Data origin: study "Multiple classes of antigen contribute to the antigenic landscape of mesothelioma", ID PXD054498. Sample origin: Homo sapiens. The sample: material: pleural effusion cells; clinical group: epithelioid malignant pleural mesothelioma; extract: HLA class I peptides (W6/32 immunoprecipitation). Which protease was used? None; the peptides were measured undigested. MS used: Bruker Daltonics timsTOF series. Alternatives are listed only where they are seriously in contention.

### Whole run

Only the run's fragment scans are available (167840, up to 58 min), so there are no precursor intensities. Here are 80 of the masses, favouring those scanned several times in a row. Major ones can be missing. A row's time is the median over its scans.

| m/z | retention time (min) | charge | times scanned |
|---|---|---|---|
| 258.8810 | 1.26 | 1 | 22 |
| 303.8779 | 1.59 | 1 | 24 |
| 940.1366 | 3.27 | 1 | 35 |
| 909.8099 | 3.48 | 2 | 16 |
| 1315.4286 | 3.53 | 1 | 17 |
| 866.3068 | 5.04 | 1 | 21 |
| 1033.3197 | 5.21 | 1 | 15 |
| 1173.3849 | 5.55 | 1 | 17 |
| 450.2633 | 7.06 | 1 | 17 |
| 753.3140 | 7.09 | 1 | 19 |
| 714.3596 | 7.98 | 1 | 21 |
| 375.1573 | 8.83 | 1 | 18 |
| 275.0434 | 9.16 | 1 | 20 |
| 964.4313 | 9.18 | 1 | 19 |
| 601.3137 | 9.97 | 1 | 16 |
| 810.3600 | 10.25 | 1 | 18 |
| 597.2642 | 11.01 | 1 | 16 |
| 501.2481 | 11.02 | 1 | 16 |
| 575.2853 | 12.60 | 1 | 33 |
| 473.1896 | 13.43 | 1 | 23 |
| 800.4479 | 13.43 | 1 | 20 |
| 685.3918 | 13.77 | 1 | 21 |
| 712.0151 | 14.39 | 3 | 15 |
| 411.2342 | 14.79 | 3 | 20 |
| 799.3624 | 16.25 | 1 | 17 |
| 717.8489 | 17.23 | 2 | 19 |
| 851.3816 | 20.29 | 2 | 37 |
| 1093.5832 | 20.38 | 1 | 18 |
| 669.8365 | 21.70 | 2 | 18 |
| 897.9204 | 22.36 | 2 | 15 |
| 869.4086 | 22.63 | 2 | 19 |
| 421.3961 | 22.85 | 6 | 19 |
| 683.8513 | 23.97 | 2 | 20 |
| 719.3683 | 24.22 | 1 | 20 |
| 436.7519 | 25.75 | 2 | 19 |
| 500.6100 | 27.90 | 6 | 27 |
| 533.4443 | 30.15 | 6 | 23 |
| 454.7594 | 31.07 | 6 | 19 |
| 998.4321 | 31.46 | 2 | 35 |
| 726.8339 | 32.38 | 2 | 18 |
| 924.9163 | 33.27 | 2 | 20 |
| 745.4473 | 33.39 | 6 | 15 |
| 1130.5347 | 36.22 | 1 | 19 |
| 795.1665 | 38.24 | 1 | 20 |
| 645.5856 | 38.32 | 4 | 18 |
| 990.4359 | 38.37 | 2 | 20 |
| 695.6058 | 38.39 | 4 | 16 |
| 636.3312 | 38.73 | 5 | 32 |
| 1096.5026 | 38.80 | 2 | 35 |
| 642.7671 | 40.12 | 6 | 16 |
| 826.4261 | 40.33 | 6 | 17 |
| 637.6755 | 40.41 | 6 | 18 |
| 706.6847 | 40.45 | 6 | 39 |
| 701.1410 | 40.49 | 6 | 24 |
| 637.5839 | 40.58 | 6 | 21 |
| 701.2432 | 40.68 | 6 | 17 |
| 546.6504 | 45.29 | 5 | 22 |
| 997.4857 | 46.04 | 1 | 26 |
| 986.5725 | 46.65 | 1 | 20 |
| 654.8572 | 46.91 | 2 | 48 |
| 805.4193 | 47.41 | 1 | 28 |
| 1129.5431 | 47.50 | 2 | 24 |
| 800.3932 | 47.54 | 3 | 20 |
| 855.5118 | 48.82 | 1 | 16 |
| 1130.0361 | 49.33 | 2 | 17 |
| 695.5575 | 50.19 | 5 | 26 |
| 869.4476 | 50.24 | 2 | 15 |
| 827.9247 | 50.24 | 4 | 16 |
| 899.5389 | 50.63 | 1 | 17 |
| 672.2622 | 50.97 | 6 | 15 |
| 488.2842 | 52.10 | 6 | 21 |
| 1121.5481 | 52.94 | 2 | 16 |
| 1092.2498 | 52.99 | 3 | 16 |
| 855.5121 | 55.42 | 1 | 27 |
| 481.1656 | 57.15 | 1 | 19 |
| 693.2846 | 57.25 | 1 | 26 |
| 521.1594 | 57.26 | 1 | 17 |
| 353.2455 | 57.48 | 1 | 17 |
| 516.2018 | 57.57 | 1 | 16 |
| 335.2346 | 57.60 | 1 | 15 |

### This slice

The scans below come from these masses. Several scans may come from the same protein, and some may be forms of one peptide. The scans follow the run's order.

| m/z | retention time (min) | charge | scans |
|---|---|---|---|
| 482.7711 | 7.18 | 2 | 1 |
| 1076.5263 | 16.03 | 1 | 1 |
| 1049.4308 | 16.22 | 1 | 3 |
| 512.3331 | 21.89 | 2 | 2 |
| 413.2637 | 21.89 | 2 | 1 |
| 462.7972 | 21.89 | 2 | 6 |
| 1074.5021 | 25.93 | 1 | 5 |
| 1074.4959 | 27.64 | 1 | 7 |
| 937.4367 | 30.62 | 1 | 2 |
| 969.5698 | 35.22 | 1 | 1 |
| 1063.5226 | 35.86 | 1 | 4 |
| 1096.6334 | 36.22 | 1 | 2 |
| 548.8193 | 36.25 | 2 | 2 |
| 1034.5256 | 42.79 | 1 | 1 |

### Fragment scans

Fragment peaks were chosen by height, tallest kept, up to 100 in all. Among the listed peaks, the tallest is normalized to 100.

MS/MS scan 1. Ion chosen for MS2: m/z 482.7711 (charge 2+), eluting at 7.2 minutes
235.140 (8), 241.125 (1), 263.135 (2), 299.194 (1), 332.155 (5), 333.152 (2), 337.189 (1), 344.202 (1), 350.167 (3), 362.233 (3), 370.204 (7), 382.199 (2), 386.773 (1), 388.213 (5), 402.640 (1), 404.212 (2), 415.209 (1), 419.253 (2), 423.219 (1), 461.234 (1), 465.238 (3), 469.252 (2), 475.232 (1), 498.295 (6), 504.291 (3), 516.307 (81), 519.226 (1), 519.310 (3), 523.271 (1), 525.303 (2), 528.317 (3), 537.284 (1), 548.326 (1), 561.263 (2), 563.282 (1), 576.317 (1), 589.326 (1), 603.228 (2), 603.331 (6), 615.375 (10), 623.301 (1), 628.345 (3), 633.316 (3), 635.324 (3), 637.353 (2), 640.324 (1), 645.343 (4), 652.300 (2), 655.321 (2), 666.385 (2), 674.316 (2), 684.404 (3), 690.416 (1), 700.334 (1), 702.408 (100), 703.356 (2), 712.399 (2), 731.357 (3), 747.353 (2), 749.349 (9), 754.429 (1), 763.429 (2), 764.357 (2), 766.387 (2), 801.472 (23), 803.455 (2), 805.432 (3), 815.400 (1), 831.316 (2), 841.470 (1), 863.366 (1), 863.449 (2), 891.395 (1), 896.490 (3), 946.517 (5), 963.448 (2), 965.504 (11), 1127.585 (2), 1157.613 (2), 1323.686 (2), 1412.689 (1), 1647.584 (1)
Proposed sequence: YVSVPGSKK
Posterior probability: 99%
Source protein: Thioredoxin-interacting protein (TXNIP, Q9H3M7)
Fragment ions: 362.23 (y3), 419.25 (y4), 516.31 (y5), 615.38 (y6), 702.41 (y7), 801.47 (y8), 263.14 (b2), 350.17 (b3), 498.30 (y5-H2O), 684.40 (y7-H2O), 332.16 (b3-H2O), 235.14 (a2), 370.20 (internal PGSK)

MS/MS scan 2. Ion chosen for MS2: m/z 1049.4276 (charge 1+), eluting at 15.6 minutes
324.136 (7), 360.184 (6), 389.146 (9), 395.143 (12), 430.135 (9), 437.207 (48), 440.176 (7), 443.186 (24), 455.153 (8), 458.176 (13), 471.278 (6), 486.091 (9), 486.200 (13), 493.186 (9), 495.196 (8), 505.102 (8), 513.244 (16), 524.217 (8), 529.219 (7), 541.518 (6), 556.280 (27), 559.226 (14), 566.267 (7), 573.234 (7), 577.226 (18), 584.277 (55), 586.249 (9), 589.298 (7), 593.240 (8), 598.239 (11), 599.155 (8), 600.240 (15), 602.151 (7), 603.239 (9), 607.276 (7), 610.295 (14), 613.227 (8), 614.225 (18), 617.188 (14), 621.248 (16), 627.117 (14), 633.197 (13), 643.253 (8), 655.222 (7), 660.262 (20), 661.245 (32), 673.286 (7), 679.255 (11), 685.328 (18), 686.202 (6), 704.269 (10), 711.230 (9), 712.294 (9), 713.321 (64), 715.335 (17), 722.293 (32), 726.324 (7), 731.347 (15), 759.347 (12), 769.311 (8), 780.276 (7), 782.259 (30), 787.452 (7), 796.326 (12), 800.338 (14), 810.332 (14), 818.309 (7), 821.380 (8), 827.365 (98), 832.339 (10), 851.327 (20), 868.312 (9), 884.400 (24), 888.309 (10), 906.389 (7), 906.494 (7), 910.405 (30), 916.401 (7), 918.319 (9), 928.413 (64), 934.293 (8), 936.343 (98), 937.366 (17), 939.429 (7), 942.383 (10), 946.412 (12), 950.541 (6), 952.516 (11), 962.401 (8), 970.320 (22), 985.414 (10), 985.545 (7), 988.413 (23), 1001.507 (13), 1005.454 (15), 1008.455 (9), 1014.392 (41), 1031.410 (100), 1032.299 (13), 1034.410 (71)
Proposed sequence: IHADFENTC
Posterior probability: 99%
Source protein: Thioredoxin-interacting protein (TXNIP, Q9H3M7)
Fragment ions: 613.23 (y5), 936.34 (y8), 437.21 (b4), 584.28 (b5), 713.32 (b6), 827.37 (b7), 928.41 (b8), 711.23 (y6-NH3), 782.26 (y7-NH3), 918.32 (y8-H2O), 566.27 (b5-H2O), 810.33 (b7-NH3), 910.41 (b8-H2O), 556.28 (a5), 685.33 (a6), 1031.41 (parent-H2O)

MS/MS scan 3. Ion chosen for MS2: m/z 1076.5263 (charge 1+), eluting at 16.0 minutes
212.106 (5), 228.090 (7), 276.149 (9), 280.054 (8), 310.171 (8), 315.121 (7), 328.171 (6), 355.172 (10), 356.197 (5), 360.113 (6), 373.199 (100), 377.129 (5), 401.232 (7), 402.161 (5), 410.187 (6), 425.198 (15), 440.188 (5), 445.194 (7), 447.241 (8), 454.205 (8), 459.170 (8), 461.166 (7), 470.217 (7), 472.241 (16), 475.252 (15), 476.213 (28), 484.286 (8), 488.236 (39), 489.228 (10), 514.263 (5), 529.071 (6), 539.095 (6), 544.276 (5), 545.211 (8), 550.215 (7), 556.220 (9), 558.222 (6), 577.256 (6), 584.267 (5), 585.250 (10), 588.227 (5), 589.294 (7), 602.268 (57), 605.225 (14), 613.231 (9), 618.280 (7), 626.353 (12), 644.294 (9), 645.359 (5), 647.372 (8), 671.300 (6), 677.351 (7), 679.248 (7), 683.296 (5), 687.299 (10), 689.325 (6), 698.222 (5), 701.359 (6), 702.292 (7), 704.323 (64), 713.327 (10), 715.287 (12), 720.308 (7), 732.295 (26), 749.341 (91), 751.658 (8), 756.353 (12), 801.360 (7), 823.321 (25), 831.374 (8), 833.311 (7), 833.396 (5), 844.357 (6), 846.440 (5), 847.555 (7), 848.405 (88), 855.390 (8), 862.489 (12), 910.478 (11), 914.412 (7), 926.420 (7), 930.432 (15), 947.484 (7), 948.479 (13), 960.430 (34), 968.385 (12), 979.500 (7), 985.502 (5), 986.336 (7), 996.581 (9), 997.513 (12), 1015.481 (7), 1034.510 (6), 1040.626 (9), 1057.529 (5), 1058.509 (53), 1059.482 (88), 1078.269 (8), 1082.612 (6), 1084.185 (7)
Proposed sequence: EVVFNDPEK
Posterior probability: 99%
Source protein: Thioredoxin-interacting protein (TXNIP, Q9H3M7)
Fragment ions: 276.15 (y2), 373.20 (y3), 488.24 (y4), 602.27 (y5), 749.34 (y6), 848.41 (y7), 947.48 (y8), 475.25 (b4), 589.29 (b5), 704.32 (b6), 801.36 (b7), 930.43 (b8), 470.22 (y4-H2O), 584.27 (y5-H2O), 585.25 (y5-NH3), 732.30 (y6-NH3), 831.37 (y7-NH3), 687.30 (b6-NH3), 1058.51 (parent-H2O), 1059.48 (parent-NH3), 476.21 (internal VFND)

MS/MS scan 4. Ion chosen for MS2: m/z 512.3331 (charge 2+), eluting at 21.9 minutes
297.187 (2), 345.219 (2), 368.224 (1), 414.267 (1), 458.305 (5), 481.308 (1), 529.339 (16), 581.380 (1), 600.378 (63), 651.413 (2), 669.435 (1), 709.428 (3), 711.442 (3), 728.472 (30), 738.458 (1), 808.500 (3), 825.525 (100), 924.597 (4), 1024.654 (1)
Proposed sequence: VVPKAAIVAR
Posterior probability: 99%
Source protein: Thioredoxin-interacting protein (TXNIP, Q9H3M7)
Fragment ions: 345.22 (y3), 458.31 (y4), 529.34 (y5), 600.38 (y6), 728.47 (y7), 825.53 (y8), 924.60 (y9), 711.44 (y7-NH3), 808.50 (y8-NH3), 297.19 (internal PKA), 368.22 (internal PKAA), 481.31 (internal PKAAI)

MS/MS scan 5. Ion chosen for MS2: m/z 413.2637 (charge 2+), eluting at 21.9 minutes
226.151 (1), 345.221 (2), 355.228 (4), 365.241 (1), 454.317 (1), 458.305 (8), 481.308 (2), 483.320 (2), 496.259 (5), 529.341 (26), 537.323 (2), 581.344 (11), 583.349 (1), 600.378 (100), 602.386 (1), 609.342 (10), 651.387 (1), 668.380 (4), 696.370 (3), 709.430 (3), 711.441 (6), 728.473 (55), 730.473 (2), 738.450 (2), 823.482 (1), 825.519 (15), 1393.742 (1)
Against scan 4, this peptide measures about 198.14 Da lighter. The peaks in common include scan 4's y3, y4, y5, y6 and y7.
Proposed sequence: PKAAIVAR
Posterior probability: 99%
Source protein: Thioredoxin-interacting protein (TXNIP, Q9H3M7)
Fragment ions: 345.22 (y3), 458.31 (y4), 529.34 (y5), 600.38 (y6), 728.47 (y7), 226.15 (b2), 481.31 (b5), 583.35 (y6-NH3), 711.44 (y7-NH3), 825.52 (parent), 355.23 (internal AAIV)

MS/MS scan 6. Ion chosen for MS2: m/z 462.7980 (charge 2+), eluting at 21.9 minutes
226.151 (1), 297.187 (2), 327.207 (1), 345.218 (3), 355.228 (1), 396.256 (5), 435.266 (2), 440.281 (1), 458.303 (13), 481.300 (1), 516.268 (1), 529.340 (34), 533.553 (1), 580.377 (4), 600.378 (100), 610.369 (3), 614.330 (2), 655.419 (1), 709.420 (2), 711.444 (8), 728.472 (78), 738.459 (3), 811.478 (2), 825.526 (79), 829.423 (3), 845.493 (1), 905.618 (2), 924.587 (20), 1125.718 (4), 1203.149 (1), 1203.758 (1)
Against scan 5, this peptide measures about 99.07 Da heavier. The peaks in common include scan 5's y3, y4, y5, y6 and y7. Moved by the same mass: that scan's b5 to 580.38 (b6 here).
Proposed sequence: VPKAAIVAR
Posterior probability: 99%
Source protein: Thioredoxin-interacting protein (TXNIP, Q9H3M7)
Fragment ions: 345.22 (y3), 458.30 (y4), 529.34 (y5), 600.38 (y6), 728.47 (y7), 825.53 (y8), 396.26 (b4), 580.38 (b6), 327.21 (y3-H2O), 711.44 (y7-NH3), 924.59 (parent), 226.15 (internal PK), 297.19 (internal PKA), 355.23 (internal AAIV)

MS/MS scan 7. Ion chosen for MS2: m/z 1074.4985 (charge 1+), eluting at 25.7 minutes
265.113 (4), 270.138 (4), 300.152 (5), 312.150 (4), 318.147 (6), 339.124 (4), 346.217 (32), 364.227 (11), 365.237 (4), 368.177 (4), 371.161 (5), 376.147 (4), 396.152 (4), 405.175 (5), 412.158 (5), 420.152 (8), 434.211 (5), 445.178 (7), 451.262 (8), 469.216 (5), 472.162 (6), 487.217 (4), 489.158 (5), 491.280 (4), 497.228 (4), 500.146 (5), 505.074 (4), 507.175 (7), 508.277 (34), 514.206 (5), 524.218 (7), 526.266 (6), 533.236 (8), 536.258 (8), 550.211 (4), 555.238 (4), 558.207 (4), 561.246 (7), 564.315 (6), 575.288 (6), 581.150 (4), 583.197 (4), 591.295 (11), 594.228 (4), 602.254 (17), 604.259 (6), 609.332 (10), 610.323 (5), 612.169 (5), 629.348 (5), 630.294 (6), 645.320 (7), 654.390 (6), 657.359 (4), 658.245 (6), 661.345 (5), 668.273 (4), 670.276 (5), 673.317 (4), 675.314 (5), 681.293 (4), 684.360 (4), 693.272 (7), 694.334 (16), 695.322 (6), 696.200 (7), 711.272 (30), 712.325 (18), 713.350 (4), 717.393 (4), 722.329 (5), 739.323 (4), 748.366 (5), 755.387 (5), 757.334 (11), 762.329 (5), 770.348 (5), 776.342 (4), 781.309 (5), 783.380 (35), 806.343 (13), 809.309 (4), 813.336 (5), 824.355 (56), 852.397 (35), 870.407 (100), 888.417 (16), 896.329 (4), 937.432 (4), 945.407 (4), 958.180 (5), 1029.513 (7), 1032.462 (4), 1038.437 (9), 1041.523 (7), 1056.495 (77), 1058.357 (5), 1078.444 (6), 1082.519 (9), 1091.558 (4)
Proposed sequence: HIISGTCASW
Posterior probability: 99%
Source protein: Thioredoxin-interacting protein (TXNIP, Q9H3M7)
Fragment ions: 711.27 (y7), 824.36 (y8), 937.43 (y9), 364.23 (b3), 451.26 (b4), 508.28 (b5), 609.33 (b6), 712.33 (b7), 783.38 (b8), 870.41 (b9), 693.27 (y7-H2O), 806.34 (y8-H2O), 694.33 (b7-H2O), 852.40 (b9-H2O), 755.39 (a8), 1056.50 (parent-H2O), 365.24 (b3 M+1)

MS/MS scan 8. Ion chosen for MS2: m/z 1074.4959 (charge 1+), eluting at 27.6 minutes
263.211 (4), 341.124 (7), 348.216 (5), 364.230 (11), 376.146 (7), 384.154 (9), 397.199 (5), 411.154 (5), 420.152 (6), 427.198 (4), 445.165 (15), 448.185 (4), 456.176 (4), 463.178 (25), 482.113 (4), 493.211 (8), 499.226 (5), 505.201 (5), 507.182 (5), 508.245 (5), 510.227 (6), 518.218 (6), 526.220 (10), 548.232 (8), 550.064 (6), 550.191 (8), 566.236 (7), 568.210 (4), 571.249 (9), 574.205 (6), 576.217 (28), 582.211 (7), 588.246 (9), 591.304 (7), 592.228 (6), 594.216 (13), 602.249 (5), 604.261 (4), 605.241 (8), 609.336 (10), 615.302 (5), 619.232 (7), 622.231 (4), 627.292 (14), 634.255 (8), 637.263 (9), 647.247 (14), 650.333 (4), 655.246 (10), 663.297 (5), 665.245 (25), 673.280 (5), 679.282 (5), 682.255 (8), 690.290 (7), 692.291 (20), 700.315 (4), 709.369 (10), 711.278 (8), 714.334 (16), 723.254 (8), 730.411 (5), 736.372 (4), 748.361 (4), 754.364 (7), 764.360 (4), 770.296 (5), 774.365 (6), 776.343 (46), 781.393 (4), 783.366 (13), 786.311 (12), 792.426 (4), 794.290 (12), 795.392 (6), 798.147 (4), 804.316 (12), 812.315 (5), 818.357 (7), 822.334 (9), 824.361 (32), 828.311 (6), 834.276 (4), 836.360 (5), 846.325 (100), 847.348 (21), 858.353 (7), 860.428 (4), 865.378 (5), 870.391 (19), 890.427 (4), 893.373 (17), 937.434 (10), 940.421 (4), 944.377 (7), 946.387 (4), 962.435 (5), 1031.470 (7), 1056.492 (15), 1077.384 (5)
Same precursor as scan 7, but 2 min later. The peaks in common include that scan's b3, b6, b8, b9, y7, y8 and y9.
Proposed sequence: HIISGTCASW
Posterior probability: 90%
Source protein: Thioredoxin-interacting protein (TXNIP, Q9H3M7)
Fragment ions: 711.28 (y7), 824.36 (y8), 937.43 (y9), 364.23 (b3), 609.34 (b6), 783.37 (b8), 870.39 (b9), 591.30 (b6-H2O), 1056.49 (parent-H2O)

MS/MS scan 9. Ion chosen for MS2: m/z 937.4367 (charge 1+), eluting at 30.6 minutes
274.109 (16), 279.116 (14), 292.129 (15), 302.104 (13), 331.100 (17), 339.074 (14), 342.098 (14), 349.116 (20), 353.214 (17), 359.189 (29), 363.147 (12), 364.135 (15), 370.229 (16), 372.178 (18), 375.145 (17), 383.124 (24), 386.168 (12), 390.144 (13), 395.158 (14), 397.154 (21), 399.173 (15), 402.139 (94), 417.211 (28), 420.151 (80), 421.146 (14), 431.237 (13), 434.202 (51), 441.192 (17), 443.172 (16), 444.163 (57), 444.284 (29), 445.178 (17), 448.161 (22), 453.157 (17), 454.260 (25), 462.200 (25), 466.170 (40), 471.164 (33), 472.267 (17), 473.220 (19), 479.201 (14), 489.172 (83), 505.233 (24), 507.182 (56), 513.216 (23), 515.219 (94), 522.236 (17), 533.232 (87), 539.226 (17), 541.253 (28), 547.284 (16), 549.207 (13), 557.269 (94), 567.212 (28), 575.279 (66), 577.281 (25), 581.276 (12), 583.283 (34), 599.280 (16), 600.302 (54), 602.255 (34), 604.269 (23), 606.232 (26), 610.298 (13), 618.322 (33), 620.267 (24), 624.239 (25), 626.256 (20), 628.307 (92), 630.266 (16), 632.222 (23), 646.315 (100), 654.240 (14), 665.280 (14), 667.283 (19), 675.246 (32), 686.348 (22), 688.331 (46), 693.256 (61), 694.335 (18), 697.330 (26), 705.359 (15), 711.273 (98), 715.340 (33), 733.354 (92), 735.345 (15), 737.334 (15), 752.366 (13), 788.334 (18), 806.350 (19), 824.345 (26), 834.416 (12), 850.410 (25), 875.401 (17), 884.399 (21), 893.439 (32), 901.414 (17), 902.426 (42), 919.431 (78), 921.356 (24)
Relative to scan 8, the neutral mass is about 137.06 Da lighter. The peaks in common include that scan's y7 and y8. Moved by the same mass: scan 8's b6 to 472.27 (b5 here), b8 to 646.32 (b7 here).
Proposed sequence: IISGTCASW
Posterior probability: 99%
Source protein: Thioredoxin-interacting protein (TXNIP, Q9H3M7)
Fragment ions: 292.13 (y2), 466.17 (y4), 567.21 (y5), 624.24 (y6), 711.27 (y7), 824.35 (y8), 472.27 (b5), 575.28 (b6), 646.32 (b7), 733.35 (b8), 448.16 (y4-H2O), 549.21 (y5-H2O), 606.23 (y6-H2O), 693.26 (y7-H2O), 806.35 (y8-H2O), 353.21 (b4-H2O), 454.26 (b5-H2O), 557.27 (b6-H2O), 628.31 (b7-H2O), 715.34 (b8-H2O), 547.28 (a6), 618.32 (a7), 705.36 (a8), 919.43 (parent-H2O), 349.12 (internal SGTC), 359.19 (internal ISGT)

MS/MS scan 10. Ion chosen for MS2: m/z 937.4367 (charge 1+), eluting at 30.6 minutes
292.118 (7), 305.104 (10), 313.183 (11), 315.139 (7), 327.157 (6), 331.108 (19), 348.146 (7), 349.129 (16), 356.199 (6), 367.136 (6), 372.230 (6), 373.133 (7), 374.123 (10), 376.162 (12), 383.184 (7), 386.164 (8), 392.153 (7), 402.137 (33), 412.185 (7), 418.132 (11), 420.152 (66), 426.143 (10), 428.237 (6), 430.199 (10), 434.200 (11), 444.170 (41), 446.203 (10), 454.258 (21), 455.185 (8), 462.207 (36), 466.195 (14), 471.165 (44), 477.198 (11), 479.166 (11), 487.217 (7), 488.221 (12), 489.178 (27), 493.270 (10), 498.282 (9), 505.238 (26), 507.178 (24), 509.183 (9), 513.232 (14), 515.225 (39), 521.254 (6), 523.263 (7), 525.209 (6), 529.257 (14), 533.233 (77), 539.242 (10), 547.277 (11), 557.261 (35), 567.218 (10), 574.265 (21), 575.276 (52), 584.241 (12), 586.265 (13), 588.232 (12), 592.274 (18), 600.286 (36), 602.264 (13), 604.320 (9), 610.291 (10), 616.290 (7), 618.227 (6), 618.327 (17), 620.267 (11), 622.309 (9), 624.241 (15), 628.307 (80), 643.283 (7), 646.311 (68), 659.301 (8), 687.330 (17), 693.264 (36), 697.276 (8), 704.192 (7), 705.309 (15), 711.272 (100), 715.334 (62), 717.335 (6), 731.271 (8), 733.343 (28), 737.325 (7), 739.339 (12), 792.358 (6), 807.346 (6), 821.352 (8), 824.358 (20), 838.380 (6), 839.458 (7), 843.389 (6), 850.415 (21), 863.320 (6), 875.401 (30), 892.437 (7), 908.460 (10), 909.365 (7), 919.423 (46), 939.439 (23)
Same precursor as scan 9 and at about the same time. The peaks in common include that scan's b6, b7, b8, y5, y6, y7 and y8.
Proposed sequence: IISGTCASW
Posterior probability: 99%
Source protein: Thioredoxin-interacting protein (TXNIP, Q9H3M7)
Fragment ions: 292.12 (y2), 567.22 (y5), 624.24 (y6), 711.27 (y7), 824.36 (y8), 575.28 (b6), 646.31 (b7), 733.34 (b8), 693.26 (y7-H2O), 454.26 (b5-H2O), 557.26 (b6-H2O), 628.31 (b7-H2O), 715.33 (b8-H2O), 547.28 (a6), 618.33 (a7), 919.42 (parent-H2O)

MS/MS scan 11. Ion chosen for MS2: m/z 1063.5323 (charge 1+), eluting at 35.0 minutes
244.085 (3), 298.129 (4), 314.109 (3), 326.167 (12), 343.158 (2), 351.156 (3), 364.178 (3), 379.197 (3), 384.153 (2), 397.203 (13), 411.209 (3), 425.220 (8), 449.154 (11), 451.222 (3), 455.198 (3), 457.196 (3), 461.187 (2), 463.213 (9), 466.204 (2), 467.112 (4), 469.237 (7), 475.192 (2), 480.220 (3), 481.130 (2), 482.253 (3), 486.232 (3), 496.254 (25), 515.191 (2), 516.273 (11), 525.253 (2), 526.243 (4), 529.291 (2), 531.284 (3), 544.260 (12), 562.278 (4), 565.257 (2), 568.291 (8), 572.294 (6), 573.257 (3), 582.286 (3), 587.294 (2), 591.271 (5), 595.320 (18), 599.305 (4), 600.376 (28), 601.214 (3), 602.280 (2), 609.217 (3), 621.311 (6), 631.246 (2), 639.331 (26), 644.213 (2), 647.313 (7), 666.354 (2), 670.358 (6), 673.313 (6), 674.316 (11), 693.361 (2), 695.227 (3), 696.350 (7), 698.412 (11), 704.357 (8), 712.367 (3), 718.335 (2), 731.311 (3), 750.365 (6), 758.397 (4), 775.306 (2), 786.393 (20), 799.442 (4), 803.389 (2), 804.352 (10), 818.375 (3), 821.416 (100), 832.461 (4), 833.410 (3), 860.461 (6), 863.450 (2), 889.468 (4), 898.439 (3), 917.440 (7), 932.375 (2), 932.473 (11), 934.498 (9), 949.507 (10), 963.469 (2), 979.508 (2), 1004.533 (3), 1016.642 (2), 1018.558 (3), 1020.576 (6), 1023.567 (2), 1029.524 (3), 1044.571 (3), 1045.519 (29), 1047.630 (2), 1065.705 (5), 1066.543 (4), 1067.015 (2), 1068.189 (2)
Proposed sequence: EIPEVAFMK
Posterior probability: 99%
Source protein: Nuclear RNA export factor 1 (NXF1, Q9UBU9)
Fragment ions: 425.22 (y3), 496.25 (y4), 595.32 (y5), 821.42 (y7), 934.50 (y8), 568.29 (b5), 639.33 (b6), 786.39 (b7), 917.44 (b8), 803.39 (y7-H2O), 451.22 (b4-H2O), 621.31 (b6-H2O), 758.40 (a7), 1045.52 (parent-H2O), 326.17 (internal PEV), 397.20 (internal PEVA)
Likely co-fragmented peptide: FTVDQIRAI/1 at m/z 1062.59, with 463.21 (b4), 591.27 (b5), 600.38 (y5), 704.36 (b6), 860.46 (b7)

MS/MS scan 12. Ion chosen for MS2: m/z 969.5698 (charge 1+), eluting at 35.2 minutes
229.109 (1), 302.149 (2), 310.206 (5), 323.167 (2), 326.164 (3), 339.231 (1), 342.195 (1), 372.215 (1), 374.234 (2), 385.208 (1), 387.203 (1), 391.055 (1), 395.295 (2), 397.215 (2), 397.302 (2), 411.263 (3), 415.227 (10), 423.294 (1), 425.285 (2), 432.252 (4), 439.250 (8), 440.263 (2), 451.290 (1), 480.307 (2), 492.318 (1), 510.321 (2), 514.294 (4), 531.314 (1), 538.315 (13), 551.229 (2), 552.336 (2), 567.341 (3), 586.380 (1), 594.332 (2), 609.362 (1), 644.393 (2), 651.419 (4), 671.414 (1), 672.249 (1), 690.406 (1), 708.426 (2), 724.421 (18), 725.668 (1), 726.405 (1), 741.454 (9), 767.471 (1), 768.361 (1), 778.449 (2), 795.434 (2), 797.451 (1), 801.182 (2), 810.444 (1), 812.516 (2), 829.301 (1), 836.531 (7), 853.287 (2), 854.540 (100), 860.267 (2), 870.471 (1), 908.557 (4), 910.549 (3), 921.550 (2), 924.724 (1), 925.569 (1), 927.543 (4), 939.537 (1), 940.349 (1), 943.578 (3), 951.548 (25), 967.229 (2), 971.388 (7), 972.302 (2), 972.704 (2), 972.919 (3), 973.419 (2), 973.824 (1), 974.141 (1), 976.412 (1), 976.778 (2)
Proposed sequence: DLPLVIGSR
Posterior probability: 99%
Source protein: Thioredoxin-interacting protein (TXNIP, Q9H3M7)
Fragment ions: 432.25 (y4), 531.31 (y5), 644.39 (y6), 741.45 (y7), 854.54 (y8), 229.11 (b2), 326.16 (b3), 439.25 (b4), 538.32 (b5), 651.42 (b6), 708.43 (b7), 795.43 (b8), 415.23 (y4-NH3), 514.29 (y5-NH3), 724.42 (y7-NH3), 836.53 (y8-H2O), 690.41 (b7-H2O), 510.32 (a5), 951.55 (parent-H2O), 310.21 (internal PLV), 423.29 (internal LPLV), 480.31 (internal PLVIG), 567.34 (internal PLVIGS)

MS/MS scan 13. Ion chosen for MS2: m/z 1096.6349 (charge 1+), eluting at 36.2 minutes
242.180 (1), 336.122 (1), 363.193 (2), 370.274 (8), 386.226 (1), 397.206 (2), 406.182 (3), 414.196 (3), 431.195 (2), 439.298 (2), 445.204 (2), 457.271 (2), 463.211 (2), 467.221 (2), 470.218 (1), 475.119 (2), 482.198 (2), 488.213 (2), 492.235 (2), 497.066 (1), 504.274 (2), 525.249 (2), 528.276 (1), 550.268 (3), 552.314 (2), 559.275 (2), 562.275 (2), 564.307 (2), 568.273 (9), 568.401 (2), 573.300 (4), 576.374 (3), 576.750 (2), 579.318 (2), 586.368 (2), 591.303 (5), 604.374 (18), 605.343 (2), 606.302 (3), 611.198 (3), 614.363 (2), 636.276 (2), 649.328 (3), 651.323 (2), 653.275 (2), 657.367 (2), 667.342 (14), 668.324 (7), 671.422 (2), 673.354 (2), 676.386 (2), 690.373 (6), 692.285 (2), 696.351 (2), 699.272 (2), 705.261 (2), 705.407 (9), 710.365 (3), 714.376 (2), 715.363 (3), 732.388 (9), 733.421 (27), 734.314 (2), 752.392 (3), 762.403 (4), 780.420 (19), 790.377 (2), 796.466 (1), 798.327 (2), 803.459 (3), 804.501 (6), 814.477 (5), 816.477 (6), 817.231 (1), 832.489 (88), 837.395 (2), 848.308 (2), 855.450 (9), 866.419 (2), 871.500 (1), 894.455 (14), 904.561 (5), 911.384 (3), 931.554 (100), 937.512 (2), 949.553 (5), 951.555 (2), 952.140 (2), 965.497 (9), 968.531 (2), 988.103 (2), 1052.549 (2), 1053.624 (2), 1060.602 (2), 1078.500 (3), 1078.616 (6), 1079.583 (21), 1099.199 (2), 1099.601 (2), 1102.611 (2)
Proposed sequence: KIKSFEVVF
Posterior probability: 99%
Source protein: Thioredoxin-interacting protein (TXNIP, Q9H3M7)
Fragment ions: 855.45 (y7), 968.53 (y8), 242.18 (b2), 370.27 (b3), 604.37 (b5), 733.42 (b6), 832.49 (b7), 931.55 (b8), 439.30 (b4-H2O), 586.37 (b5-H2O), 814.48 (b7-H2O), 576.37 (a5), 1078.62 (parent-H2O), 1079.58 (parent-NH3), 363.19 (internal KSF), 463.21 (internal SFEV), 492.24 (internal KSFE)

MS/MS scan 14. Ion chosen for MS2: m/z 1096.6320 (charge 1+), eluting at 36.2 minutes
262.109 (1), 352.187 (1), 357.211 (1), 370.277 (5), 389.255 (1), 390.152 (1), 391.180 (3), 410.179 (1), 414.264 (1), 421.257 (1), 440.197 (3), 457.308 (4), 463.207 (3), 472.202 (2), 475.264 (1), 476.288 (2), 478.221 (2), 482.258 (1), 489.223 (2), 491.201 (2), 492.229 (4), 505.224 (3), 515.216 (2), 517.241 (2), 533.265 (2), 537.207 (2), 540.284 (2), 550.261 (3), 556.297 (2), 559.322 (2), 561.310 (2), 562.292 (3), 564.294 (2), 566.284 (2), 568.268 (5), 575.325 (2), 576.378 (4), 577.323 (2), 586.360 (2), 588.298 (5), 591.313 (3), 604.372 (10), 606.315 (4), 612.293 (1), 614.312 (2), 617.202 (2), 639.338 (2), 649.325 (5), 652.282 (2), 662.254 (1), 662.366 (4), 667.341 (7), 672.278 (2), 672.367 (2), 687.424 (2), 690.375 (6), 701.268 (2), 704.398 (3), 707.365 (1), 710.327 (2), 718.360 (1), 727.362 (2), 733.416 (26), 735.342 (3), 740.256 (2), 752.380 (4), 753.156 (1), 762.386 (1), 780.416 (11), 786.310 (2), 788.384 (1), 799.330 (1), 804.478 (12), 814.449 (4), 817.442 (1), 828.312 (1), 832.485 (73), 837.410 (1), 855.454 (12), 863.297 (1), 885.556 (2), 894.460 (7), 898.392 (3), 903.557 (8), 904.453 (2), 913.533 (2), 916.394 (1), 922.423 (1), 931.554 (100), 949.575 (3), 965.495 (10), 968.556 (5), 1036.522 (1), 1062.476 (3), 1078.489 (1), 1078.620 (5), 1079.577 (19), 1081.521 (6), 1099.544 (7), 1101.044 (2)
The same precursor as scan 13 and at about the same time. Recurring here: scan 13's b3, b5, b6, b7, b8 and y7.
Proposed sequence: KIKSFEVVF
Posterior probability: 99%
Source protein: Thioredoxin-interacting protein (TXNIP, Q9H3M7)
Fragment ions: 727.36 (y6), 855.45 (y7), 370.28 (b3), 457.31 (b4), 604.37 (b5), 733.42 (b6), 832.49 (b7), 931.55 (b8), 586.36 (b5-H2O), 913.53 (b8-H2O), 576.38 (a5), 903.56 (a8), 1078.62 (parent-H2O), 463.21 (internal SFEV), 476.29 (internal IKSF)

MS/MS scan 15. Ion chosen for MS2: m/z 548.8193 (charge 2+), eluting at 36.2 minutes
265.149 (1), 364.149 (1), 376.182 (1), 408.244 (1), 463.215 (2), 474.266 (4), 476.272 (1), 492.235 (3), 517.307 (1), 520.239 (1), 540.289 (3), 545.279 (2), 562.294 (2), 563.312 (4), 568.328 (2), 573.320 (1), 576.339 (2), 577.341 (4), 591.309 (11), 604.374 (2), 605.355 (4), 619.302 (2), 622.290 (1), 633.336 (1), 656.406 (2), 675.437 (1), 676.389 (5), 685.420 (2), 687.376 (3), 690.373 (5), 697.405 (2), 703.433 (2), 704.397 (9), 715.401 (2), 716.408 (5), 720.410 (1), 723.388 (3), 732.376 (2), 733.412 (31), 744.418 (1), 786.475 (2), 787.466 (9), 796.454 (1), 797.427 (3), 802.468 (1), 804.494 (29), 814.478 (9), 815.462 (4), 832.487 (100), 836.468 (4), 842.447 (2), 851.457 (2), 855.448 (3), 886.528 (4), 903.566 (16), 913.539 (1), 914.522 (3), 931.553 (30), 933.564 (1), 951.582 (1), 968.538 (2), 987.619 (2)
Same neutral mass as scan 14, at another charge and at about the same time. Recurring here: scan 14's b5, b6, b7, b8 and y7.
Proposed sequence: KIKSFEVVF
Posterior probability: 99%
Source protein: Thioredoxin-interacting protein (TXNIP, Q9H3M7)
Fragment ions: 265.15 (y2), 855.45 (y7), 968.54 (y8), 604.37 (b5), 733.41 (b6), 832.49 (b7), 931.55 (b8), 715.40 (b6-H2O), 814.48 (b7-H2O), 815.46 (b7-NH3), 913.54 (b8-H2O), 914.52 (b8-NH3), 804.49 (a7), 903.57 (a8), 540.29 (parent-NH3++), 364.15 (internal SFE), 376.18 (internal FEV), 463.22 (internal SFEV), 492.24 (internal KSFE)

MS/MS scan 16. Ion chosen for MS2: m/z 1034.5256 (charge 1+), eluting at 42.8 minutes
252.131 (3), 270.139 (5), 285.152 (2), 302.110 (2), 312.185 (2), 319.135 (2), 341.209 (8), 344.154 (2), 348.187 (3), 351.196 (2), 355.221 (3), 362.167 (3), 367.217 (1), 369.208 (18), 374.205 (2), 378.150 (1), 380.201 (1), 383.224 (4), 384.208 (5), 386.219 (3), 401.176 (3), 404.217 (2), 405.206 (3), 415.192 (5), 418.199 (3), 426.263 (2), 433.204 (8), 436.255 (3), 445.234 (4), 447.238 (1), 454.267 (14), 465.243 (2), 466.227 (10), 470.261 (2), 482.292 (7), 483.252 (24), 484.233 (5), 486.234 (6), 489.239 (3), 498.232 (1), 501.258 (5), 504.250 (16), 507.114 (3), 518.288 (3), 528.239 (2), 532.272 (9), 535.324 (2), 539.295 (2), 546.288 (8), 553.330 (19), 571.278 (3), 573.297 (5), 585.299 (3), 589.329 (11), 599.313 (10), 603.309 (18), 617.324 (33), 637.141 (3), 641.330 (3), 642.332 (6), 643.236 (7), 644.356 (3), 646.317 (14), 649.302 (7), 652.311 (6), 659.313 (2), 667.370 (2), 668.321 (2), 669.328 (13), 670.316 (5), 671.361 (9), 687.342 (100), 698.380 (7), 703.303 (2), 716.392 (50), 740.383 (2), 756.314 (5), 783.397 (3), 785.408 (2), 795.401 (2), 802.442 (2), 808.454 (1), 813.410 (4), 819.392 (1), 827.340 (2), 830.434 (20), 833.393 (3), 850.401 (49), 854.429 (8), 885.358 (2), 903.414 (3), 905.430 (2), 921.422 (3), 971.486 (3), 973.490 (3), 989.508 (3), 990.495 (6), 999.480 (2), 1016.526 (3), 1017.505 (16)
Proposed sequence: LAYPTAVNW
Posterior probability: 99%
Source protein: Pantetheine hydrolase VNN2 (VNN2, O95498)
Fragment ions: 319.14 (y2), 418.20 (y3), 489.24 (y4), 687.34 (y6), 850.40 (y7), 921.42 (y8), 348.19 (b3), 445.23 (b4), 546.29 (b5), 617.32 (b6), 716.39 (b7), 830.43 (b8), 669.33 (y6-H2O), 670.32 (y6-NH3), 833.39 (y7-NH3), 903.41 (y8-H2O), 599.31 (b6-H2O), 698.38 (b7-H2O), 813.41 (b8-NH3), 518.29 (a5), 589.33 (a6), 802.44 (a8), 1016.53 (parent-H2O), 1017.51 (parent-NH3), 252.13 (internal PTA-H2O), 270.14 (internal PTA), 285.15 (internal AVN), 344.15 (internal YPT-H2O), 362.17 (internal YPT), 369.21 (internal PTAV), 433.20 (internal AYPT), 483.25 (internal PTAVN)

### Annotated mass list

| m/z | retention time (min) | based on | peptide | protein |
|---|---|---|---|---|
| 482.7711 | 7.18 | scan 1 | YVSVPGSKK | TXNIP |
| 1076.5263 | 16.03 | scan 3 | EVVFNDPEK | TXNIP |
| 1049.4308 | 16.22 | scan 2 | IHADFENTC | TXNIP |
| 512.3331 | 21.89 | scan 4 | VVPKAAIVAR | TXNIP |
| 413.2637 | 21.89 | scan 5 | PKAAIVAR | TXNIP |
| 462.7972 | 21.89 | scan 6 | VPKAAIVAR | TXNIP |
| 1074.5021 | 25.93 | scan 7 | HIISGTCASW | TXNIP |
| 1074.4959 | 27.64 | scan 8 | HIISGTCASW | TXNIP |
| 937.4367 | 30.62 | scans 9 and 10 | IISGTCASW | TXNIP |
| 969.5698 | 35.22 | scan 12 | DLPLVIGSR | TXNIP |
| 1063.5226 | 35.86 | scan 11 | EIPEVAFMK | NXF1 |
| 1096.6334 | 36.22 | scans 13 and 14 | KIKSFEVVF | TXNIP |
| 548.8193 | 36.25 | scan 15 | KIKSFEVVF | TXNIP |
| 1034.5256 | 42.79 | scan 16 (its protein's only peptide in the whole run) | LAYPTAVNW | VNN2 (rests on one peptide) |

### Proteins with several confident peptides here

- Scans 1, 2, 3, 4, 5, 6, 7, 8, 9, 10, 12, 13, 14 and 15: 10 peptides of Thioredoxin-interacting protein (TXNIP, Q9H3M7). These scans cover residues 6-19, 197-205, 209-218, 241-250, 279-287 and 291-299 of its 391 residues.